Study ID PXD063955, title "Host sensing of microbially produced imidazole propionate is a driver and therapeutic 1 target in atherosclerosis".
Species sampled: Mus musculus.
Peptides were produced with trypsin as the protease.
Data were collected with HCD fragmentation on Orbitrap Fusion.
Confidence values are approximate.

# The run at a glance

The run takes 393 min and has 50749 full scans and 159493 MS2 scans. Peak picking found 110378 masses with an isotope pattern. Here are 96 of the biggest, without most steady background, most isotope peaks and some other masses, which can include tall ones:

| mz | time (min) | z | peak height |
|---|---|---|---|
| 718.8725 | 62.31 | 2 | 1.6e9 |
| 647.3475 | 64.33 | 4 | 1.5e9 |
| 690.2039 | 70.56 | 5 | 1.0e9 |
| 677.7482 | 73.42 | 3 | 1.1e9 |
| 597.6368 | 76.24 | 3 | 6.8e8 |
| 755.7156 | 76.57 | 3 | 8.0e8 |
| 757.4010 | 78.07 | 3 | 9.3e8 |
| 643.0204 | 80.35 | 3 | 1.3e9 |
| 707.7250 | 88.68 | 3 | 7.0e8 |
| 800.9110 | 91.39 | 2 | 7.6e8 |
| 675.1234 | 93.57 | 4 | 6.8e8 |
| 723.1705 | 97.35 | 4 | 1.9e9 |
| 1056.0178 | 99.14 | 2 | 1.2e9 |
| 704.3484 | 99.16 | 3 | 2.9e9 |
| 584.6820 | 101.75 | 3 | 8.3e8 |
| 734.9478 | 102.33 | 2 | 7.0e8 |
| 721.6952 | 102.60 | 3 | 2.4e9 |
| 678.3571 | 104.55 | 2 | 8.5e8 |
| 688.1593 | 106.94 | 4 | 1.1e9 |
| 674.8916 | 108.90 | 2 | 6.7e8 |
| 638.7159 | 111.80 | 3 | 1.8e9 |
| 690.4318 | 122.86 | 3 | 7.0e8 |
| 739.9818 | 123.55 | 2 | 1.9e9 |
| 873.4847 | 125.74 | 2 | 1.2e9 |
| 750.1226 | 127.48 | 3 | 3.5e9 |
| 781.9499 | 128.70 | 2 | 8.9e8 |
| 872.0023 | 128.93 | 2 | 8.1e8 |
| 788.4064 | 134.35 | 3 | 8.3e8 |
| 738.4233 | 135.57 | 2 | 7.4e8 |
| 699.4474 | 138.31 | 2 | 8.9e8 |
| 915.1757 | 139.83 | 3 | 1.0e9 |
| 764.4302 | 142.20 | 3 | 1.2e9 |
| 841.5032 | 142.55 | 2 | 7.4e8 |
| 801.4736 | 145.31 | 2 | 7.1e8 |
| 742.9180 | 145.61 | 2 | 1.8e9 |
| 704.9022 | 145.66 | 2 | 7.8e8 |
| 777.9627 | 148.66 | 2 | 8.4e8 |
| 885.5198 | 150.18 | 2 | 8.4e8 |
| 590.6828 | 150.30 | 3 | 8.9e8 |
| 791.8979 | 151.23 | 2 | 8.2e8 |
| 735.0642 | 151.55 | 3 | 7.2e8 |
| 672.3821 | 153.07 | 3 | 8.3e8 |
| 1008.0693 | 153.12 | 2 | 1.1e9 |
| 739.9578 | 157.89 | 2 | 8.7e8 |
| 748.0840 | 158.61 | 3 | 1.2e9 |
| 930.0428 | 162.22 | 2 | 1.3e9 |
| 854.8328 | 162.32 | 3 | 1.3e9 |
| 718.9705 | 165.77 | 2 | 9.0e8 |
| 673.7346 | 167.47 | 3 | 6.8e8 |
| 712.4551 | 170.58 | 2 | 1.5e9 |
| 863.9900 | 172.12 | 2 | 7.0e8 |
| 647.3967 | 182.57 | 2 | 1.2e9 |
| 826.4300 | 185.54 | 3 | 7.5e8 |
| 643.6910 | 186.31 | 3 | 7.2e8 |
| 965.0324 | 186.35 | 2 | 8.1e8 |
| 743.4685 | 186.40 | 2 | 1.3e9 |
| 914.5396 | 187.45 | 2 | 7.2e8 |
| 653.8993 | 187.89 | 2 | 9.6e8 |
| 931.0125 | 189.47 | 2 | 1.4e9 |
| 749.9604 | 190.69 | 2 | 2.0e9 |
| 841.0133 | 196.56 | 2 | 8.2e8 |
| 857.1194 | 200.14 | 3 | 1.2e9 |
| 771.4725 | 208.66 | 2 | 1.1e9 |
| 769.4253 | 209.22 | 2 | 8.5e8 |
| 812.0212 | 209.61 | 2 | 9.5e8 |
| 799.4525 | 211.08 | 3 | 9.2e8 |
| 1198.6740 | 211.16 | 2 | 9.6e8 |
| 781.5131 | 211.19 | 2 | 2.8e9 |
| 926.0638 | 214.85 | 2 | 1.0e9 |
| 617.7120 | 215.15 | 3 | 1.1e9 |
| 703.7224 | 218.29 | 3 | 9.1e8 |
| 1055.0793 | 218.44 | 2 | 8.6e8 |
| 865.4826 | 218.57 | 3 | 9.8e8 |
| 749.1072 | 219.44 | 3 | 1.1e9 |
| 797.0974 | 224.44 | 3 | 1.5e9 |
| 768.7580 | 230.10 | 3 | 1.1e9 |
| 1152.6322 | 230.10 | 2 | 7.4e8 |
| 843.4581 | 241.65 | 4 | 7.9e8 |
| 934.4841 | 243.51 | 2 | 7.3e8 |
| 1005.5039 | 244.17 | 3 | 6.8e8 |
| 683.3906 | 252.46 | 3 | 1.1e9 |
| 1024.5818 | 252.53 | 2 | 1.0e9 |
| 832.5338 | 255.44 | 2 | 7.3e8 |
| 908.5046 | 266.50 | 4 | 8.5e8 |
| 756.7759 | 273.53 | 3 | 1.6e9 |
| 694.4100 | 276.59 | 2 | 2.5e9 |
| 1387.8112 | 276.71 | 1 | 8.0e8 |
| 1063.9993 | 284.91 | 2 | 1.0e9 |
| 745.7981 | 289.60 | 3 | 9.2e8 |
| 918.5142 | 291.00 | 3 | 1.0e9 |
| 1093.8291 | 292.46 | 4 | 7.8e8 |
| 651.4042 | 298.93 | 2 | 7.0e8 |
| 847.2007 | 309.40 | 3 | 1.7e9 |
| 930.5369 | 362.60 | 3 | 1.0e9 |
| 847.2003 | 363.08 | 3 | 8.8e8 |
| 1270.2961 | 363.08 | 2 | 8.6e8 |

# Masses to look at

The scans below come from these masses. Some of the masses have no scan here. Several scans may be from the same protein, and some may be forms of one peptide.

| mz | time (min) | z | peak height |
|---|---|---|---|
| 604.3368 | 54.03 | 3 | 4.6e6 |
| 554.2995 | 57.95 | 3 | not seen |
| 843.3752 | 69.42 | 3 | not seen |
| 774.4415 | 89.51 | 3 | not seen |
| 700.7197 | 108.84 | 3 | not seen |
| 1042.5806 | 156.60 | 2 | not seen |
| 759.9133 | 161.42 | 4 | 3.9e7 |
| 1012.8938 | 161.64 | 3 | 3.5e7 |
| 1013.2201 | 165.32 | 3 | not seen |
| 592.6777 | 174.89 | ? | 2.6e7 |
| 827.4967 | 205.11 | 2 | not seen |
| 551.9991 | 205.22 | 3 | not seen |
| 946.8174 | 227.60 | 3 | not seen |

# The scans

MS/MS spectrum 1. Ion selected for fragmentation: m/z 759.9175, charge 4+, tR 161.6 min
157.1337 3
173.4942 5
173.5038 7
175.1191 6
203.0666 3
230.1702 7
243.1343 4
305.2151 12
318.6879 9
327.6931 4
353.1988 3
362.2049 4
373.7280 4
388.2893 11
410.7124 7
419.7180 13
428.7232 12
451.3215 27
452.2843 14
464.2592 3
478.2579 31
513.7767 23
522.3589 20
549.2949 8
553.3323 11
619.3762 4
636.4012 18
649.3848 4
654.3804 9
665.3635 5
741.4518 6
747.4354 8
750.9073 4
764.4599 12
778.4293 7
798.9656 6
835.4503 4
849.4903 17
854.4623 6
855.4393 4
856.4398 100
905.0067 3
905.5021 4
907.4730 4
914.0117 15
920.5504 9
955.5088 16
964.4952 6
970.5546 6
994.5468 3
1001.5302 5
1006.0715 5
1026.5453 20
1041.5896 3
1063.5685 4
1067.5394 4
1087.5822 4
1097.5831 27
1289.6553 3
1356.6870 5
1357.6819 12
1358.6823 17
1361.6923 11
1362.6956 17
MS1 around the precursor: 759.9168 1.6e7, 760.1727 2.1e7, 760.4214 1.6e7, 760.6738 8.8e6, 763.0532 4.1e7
Ion assignments: 451.3215 is y1 +K[TMTpro]; 522.3589 is y2 +A; 636.4012 is y3 +N; 764.4599 is y4 +Q; 920.5504 is y6 +GV; 741.4518 is y8(2+) +K[TMTpro]E; 798.9656 is y9(2+) +D; 849.4903 is y10(2+) +T; 914.0117 is y11(2+) +E; 970.5546 is y12(2+) +I; 1006.0715 is y13(2+) +A; 1041.5896 is y14(2+) +A; 452.2843 is b1 +[TMTpro]-F; 553.3323 is b2 +T; 654.3804 is b3 +T; 856.4398 is b5 +SD; 955.5088 is b6 +V; 1026.5453 is b7 +A; 1097.5831 is b8 +A; 994.5468 is b13(2+); 1087.5822 is b15(2+) +EG; 619.3762 is y3-NH3; 747.4354 is y4-NH3; 905.0067 is y11-H2O(2+); 905.5021 is y11-NH3(2+); 203.0666 is int(SD); 243.1343 is int(IE); 649.3848 is int(TDK[TMTpro]); 778.4293 is int(ETDK[TMTpro]); 305.2151 is cleaved tag
Top candidate: [TMTpro]-FTTSDVAAIETDK[TMTpro]EGVQNAK[TMTpro]
Est. probability: 90%

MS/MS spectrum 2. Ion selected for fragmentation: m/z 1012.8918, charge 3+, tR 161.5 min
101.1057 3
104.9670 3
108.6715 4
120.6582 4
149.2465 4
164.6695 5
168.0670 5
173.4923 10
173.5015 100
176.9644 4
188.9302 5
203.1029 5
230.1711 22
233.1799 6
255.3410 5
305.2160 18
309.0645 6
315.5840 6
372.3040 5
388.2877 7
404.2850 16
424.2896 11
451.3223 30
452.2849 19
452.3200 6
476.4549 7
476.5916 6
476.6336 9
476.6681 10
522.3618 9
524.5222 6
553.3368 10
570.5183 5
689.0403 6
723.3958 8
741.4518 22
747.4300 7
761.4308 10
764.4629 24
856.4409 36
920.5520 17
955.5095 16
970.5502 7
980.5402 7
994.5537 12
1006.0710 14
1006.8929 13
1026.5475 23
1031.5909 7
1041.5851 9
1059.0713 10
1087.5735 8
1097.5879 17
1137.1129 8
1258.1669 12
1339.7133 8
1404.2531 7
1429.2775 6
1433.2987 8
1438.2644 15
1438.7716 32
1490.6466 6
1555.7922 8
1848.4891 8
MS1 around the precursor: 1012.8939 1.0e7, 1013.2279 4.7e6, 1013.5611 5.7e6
The same neutral mass as scan 1, at another charge and at about the same time. The peaks in common include scan 1's y1, y2, y4, y6, y8(2+), y12(2+), y13(2+) and y14(2+).
Ion assignments: 451.3223 is y1 +K[TMTpro]; 522.3618 is y2 +A; 764.4629 is y4 +QN; 920.5520 is y6 +GV; 741.4518 is y8(2+) +K[TMTpro]E; 970.5502 is y12(2+); 1006.0710 is y13(2+) +A; 1041.5851 is y14(2+) +A; 452.2849 is b1 +[TMTpro]-F; 553.3368 is b2 +T; 856.4409 is b5 +TSD; 955.5095 is b6 +V; 1026.5475 is b7 +A; 1097.5879 is b8 +A; 1339.7133 is b10 +IE; 1555.7922 is b12 +TD; 994.5537 is b13(2+) +K[TMTpro]; 1059.0713 is b14(2+) +E; 1087.5735 is b15(2+) +G; 1137.1129 is b16(2+) +V; 1258.1669 is b18(2+) +QN; 747.4300 is y4-NH3; 1031.5909 is y7-H2O; 723.3958 is b4-H2O; 424.2896 is a1; 1006.8929 is parent-H2O(3+); 203.1029 is int(TT); 305.2160 is cleaved tag
Top candidate: [TMTpro]-FTTSDVAAIETDK[TMTpro]EGVQNAK[TMTpro]
Est. probability: 99%

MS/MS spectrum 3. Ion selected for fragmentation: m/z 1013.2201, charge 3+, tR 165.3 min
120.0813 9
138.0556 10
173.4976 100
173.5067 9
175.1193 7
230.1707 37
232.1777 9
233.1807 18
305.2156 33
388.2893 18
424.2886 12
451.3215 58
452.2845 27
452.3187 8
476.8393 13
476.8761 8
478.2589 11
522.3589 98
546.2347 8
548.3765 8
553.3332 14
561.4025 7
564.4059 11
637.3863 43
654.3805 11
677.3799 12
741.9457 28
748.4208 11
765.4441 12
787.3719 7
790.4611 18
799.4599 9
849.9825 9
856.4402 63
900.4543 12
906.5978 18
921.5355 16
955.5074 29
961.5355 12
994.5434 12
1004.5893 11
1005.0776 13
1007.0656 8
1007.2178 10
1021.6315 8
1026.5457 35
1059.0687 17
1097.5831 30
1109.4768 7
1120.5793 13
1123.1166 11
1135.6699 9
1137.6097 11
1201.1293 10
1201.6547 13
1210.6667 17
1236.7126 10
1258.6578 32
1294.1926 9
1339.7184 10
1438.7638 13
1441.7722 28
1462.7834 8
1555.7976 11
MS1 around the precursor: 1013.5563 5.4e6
Compared with scan 2, this peptide measures about 0.98 Da heavier. Recurring here: that scan's b7, b8, b10, b12, b13(2+), b14(2+), y1 and y2. Moved by the same mass, divided by the ion's charge: that scan's b18(2+) to 1258.6578, y4 to 765.4441, y6 to 921.5355, y8(2+) to 741.9457.
Ion assignments: 451.3215 is y1 +K[TMTpro]; 522.3589 is y2 +A; 637.3863 is y3 +N[Deamidated]; 765.4441 is y4 +Q; 921.5355 is y6 +GV; 741.9457 is y8(2+) +K[TMTpro]E; 799.4599 is y9(2+) +D; 849.9825 is y10(2+) +T; 452.2845 is b1 +[TMTpro]-F; 553.3332 is b2 +T; 654.3805 is b3 +T; 856.4402 is b5 +SD; 955.5074 is b6 +V; 1026.5457 is b7 +A; 1097.5831 is b8 +A; 1210.6667 is b9 +I; 1339.7184 is b10 +E; 1555.7976 is b12 +TD; 994.5434 is b13(2+) +K[TMTpro]; 1059.0687 is b14(2+) +E; 1258.6578 is b18(2+); 748.4208 is y4-NH3; 424.2886 is a1; 1007.2178 is parent-H2O(3+); 677.3799 is int(DK[TMTpro]E); 120.0813 is Imm-F; 305.2156 is cleaved tag
Top candidate: [TMTpro]-FTTSDVAAIETDK[TMTpro]EGVQN[Deamidated]AK[TMTpro]
Est. probability: 99%

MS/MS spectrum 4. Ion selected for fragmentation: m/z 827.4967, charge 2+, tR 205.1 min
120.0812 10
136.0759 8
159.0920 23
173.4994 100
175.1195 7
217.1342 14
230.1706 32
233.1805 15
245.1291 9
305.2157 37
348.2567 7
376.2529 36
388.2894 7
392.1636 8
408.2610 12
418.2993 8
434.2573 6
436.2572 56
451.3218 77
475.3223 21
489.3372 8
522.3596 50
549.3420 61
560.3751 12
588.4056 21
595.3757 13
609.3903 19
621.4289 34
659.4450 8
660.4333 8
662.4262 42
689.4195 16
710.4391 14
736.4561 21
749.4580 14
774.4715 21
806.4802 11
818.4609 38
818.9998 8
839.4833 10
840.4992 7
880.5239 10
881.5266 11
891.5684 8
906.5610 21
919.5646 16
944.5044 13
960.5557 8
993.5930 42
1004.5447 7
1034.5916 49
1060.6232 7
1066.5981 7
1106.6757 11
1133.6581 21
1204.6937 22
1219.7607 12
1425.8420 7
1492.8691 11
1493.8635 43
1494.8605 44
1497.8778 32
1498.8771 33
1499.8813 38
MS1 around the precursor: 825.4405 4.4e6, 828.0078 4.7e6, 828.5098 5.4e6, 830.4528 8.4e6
Ion assignments: 451.3218 is y1 +K[TMTpro]; 595.3757 is y3 +SG; 880.5239 is y5 +WV; 1066.5981 is y7 +AD; 376.2529 is b1 +[TMTpro]-A; 475.3223 is b2 +V; 588.4056 is b3 +L; 659.4450 is b4 +A; 774.4715 is b5 +D; 960.5557 is b6 +W; 348.2567 is a1; 159.0920 is Imm-W; 305.2157 is cleaved tag; 881.5266 is y5 isotope
Top candidate: [TMTpro]-AVLADWVSGK[TMTpro]
Est. probability: 99%

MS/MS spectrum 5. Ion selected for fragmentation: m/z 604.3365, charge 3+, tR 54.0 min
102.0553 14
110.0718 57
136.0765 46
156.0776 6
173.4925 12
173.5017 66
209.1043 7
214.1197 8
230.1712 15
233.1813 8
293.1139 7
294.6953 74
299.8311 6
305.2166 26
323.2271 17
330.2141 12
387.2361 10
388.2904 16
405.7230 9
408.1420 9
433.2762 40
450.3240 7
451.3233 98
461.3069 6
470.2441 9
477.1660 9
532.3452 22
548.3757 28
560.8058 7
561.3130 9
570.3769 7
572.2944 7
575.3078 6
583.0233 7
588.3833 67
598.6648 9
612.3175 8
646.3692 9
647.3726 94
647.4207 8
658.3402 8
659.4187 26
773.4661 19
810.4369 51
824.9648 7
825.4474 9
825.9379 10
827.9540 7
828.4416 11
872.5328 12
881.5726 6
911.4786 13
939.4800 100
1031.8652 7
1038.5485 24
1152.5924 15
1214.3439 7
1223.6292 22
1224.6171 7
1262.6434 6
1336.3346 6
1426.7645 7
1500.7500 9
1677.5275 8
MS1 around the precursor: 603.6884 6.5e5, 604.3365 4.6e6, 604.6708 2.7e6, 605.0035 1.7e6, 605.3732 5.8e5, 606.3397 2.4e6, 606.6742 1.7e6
Ion assignments: 451.3233 is y1 +K[TMTpro]; 588.3833 is y2 +H; 294.6953 is y2(2+); 659.4187 is y3 +A; 330.2141 is y3(2+); 773.4661 is y4 +N; 387.2361 is y4(2+); 872.5328 is y5 +V; 433.2762 is b1 +[TMTpro]-Q; 532.3452 is b2 +V; 647.3726 is b3 +D; 810.4369 is b4 +Y; 939.4800 is b5 +E; 1038.5485 is b6 +V; 1152.5924 is b7 +N; 1223.6292 is b8 +A; 1262.6434 is y8-NH3; 598.6648 is parent-NH3(3+); 209.1043 is int(AH); 214.1197 is int(VN); 293.1139 is int(YE); 408.1420 is int(DYE); 102.0553 is Imm-E; 110.0718 is Imm-H; 136.0765 is Imm-Y; 305.2166 is cleaved tag
Top candidate: [TMTpro]-QVDYEVNAHK[TMTpro]
Est. probability: 99%

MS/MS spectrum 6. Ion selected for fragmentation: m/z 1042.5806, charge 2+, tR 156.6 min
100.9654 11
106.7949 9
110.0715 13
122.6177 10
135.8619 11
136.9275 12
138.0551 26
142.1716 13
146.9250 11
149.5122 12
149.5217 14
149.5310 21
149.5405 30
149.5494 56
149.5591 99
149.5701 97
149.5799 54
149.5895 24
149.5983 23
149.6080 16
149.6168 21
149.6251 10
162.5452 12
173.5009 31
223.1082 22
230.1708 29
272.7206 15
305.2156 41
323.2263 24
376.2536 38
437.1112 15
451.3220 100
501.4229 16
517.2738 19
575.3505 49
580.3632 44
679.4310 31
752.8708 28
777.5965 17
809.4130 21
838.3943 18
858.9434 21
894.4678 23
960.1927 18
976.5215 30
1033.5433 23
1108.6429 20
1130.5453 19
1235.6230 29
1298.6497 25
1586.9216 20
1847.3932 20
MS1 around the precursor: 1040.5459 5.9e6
Ion assignments: 451.3220 is y1 +K[TMTpro]; 580.3632 is y2 +E; 679.4310 is y3 +V; 1108.6429 is y8; 376.2536 is b1 +[TMTpro]-A; 575.3505 is b3 +AQ; 976.5215 is b7; 1033.5433 is b8 +G; 1235.6230 is b10 +MA; 305.2156 is cleaved tag
Top candidate: [TMTpro]-AAQLC[Carbamidomethyl]GAGMAAVVEK[TMTpro]
Est. probability: 99%

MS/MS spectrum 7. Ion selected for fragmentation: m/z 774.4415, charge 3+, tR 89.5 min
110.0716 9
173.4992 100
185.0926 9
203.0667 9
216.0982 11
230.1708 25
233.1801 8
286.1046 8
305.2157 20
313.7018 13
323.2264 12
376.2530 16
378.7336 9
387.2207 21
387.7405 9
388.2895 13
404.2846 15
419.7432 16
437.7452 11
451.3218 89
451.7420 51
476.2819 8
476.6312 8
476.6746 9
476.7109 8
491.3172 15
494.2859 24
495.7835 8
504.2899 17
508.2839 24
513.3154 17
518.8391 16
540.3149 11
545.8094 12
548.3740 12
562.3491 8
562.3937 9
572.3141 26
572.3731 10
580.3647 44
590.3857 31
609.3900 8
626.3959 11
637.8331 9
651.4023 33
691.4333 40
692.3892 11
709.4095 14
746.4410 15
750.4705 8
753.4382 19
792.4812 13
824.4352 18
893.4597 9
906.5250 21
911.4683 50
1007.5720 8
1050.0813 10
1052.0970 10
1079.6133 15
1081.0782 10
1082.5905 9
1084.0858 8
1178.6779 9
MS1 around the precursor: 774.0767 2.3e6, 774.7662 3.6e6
Ion assignments: 451.3218 is y1 +K[TMTpro]; 580.3647 is y2 +E; 651.4023 is y3 +A; 750.4705 is y4 +V; 1079.6133 is y8; 376.2530 is b1 +[TMTpro]-A; 513.3154 is b2 +H; 626.3959 is b3 +I; 313.7018 is b3(2+); 562.3491 is y2-H2O; 216.0982 is int(GGT); 110.0716 is Imm-H; 305.2157 is cleaved tag
Top candidate: [TMTpro]-AHIMEIQLNGGTVAEK[TMTpro] with an M+2 precursor
Est. probability: 98%

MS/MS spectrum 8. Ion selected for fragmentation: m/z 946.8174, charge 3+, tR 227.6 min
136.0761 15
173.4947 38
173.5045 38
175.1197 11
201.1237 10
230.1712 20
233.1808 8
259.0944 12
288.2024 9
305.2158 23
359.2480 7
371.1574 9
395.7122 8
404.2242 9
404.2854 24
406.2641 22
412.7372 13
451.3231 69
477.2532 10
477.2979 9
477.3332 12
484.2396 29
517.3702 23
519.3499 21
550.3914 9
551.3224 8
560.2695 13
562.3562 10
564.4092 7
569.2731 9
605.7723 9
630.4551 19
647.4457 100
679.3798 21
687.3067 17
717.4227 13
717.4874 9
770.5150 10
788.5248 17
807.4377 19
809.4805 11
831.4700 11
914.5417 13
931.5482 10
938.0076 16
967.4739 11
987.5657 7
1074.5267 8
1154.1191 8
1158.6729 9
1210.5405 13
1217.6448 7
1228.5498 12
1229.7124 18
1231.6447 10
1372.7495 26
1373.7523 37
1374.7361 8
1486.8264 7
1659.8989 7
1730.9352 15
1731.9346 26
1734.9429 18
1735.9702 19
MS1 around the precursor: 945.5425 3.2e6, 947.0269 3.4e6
Ion assignments: nothing assigned
Top candidate: no confident match

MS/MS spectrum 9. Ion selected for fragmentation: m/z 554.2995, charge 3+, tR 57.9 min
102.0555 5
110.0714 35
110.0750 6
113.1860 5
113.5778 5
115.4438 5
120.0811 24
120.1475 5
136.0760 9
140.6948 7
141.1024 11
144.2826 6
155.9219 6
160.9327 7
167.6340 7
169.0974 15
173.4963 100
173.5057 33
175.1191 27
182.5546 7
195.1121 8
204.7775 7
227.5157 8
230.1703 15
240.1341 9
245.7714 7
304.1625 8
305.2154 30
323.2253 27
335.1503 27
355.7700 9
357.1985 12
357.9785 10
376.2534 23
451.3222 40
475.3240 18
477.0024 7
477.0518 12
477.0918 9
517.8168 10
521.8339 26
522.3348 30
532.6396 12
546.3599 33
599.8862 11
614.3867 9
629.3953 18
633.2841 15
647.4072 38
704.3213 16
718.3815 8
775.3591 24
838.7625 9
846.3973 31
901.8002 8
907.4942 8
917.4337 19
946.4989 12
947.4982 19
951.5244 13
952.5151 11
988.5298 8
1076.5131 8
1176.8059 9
Ion assignments: 175.1191 is y1 +R; 304.1625 is y2 +E; 633.2841 is y5 +AEE; 704.3213 is y6 +A; 775.3591 is y7 +A; 846.3973 is y8 +A; 917.4337 is y9 +A; 376.2534 is b1 +[TMTpro]-A; 475.3240 is b2 +V; 546.3599 is b3 +A; 647.4072 is b4 +T; 629.3953 is b4-H2O; 240.1341 is int(PAA); 102.0555 is Imm-E; 305.2154 is cleaved tag
Top candidate: [TMTpro]-AVATPAAAAAEEER
Est. probability: 99%

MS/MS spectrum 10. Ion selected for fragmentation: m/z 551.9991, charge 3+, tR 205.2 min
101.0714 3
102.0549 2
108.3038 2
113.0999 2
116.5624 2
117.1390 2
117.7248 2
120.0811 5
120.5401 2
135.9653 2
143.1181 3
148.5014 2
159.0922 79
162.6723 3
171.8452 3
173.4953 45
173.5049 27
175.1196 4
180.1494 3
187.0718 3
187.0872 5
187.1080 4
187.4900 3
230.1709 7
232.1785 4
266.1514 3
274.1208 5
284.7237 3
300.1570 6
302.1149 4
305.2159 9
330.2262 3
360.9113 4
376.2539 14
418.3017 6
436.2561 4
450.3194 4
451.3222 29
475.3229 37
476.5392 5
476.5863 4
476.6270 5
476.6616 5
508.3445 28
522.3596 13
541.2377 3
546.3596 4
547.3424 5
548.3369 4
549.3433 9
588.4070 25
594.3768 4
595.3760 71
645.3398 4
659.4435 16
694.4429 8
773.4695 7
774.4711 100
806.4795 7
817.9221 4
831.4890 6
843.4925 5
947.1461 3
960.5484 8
The same neutral mass as scan 4, at another charge and at about the same time. Shared peaks include scan 4's b1, b2, b3, b4, b5, b6, y1 and y3.
Ion assignments: 451.3222 is y1 +K[TMTpro]; 508.3445 is y2 +G; 595.3760 is y3 +S; 694.4429 is y4 +V; 376.2539 is b1 +[TMTpro]-A; 475.3229 is b2 +V; 588.4070 is b3 +L; 659.4435 is b4 +A; 774.4711 is b5 +D; 960.5484 is b6 +W; 187.0718 is int(AD); 187.1080 is int(VS); 274.1208 is int(DW-CO); 300.1570 is int(LAD); 302.1149 is int(DW); 159.0922 is Imm-W; 305.2159 is cleaved tag
Top candidate: [TMTpro]-AVLADWVSGK[TMTpro]
Est. probability: 99%

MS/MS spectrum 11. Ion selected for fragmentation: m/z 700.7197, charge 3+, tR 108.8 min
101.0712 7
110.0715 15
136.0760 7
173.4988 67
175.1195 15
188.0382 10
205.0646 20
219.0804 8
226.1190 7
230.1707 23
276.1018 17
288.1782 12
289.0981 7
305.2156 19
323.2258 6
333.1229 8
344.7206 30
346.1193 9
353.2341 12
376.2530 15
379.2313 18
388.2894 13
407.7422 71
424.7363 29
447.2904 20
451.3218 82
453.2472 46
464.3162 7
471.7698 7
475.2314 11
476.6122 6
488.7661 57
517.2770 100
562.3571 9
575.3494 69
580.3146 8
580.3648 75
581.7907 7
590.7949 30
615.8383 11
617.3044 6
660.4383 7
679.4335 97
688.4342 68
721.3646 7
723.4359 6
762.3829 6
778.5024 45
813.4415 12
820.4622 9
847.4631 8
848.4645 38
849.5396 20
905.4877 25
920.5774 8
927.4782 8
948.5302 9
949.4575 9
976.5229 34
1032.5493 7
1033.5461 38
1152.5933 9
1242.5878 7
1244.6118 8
Compared with scan 6, this peptide measures about 15.99 Da heavier. Shared peaks include scan 6's b1, b3, b7, b8, y1, y2 and y3.
Ion assignments: 451.3218 is y1 +K[TMTpro]; 580.3648 is y2 +E; 679.4335 is y3 +V; 778.5024 is y4 +V; 849.5396 is y5 +A; 920.5774 is y6 +A; 376.2530 is b1 +[TMTpro]-A; 447.2904 is b2 +A; 575.3494 is b3 +Q; 688.4342 is b4 +L; 848.4645 is b5 +C[Carbamidomethyl]; 905.4877 is b6 +G; 976.5229 is b7 +A; 1033.5461 is b8 +G; 562.3571 is y2-H2O; 660.4383 is a4; 948.5302 is a7; 205.0646 is int(GM[Oxidation]); 219.0804 is int(M[Oxidation]A); 276.1018 is int(AGM[Oxidation]); 289.0981 is int(C[Carbamidomethyl]GA); 333.1229 is int(GAGM[Oxidation]); 346.1193 is int(C[Carbamidomethyl]GAG); 101.0712 is Imm-Q; 305.2156 is cleaved tag
Top candidate: [TMTpro]-AAQLC[Carbamidomethyl]GAGM[Oxidation]AAVVEK[TMTpro]
Est. probability: 99%

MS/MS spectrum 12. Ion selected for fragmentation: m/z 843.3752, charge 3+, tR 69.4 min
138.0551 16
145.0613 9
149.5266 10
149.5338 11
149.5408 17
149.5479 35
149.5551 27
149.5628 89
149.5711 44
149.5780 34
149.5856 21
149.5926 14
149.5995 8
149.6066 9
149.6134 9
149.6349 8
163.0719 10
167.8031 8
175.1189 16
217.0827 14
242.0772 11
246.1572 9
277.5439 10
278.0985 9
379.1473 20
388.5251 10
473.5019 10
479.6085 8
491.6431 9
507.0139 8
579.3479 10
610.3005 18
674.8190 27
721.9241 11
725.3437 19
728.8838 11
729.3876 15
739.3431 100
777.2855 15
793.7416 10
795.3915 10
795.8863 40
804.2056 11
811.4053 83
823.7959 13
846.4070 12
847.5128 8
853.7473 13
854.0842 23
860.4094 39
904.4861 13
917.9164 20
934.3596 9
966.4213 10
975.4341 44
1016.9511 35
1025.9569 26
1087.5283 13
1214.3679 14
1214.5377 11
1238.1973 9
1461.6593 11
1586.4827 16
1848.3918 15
Ion assignments: 163.0719 is y2 +GS; 278.0985 is y3 +N[Deamidated]; 379.1473 is y4 +T; 904.4861 is b6; 610.3005 is b9(2+) +EGE; 674.8190 is b10(2+) +E; 739.3431 is b11(2+) +E; 795.8863 is b12(2+) +I; 860.4094 is b13(2+) +E; 917.9164 is b14(2+) +D; 975.4341 is b15(2+) +D; 1025.9569 is b16(2+) +T; 145.0613 is y2-H2O; 966.4213 is b15-H2O(2+); 1016.9511 is b16-H2O(2+)
Top candidate: [TMTpro]-RSGPSDEGEEEIEDDTVTN[Deamidated]GS
Est. probability: 90%

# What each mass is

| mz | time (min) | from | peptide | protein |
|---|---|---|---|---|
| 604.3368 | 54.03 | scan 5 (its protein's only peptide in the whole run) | [TMTpro]-QVDYEVNAHK[TMTpro] | Mettl2 (rests on one peptide) |
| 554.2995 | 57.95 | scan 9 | [TMTpro]-AVATPAAAAAEEER | Slc7a5 |
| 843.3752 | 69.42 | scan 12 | [TMTpro]-RSGPSDEGEEEIEDDTVTN[Deamidated]GS | Snrpa1 |
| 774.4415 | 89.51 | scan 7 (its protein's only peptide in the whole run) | [TMTpro]-AHIMEIQLNGGTVAEK[TMTpro] with an M+2 precursor | Rpl3l (rests on one peptide) |
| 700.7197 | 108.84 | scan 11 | [TMTpro]-AAQLC[Carbamidomethyl]GAGM[Oxidation]AAVVEK[TMTpro] | Hk1 |
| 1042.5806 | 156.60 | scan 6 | [TMTpro]-AAQLC[Carbamidomethyl]GAGMAAVVEK[TMTpro] | Hk1 |
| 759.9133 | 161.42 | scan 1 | [TMTpro]-FTTSDVAAIETDK[TMTpro]EGVQNAK[TMTpro] | Hk1 |
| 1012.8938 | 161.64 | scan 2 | [TMTpro]-FTTSDVAAIETDK[TMTpro]EGVQNAK[TMTpro] | Hk1 |
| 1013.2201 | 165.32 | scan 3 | [TMTpro]-FTTSDVAAIETDK[TMTpro]EGVQN[Deamidated]AK[TMTpro] | Hk1 |
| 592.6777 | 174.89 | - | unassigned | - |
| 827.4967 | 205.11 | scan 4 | [TMTpro]-AVLADWVSGK[TMTpro] | Gnl3l |
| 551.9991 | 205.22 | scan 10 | [TMTpro]-AVLADWVSGK[TMTpro] | Gnl3l |
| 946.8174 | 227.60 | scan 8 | unassigned | - |

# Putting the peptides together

- Scans 1, 2, 3, 6 and 11: 2 peptides of Hexokinase-1 (Hk1, P17710). These scans cover residues 390-409 and 886-900 of its 974 residues.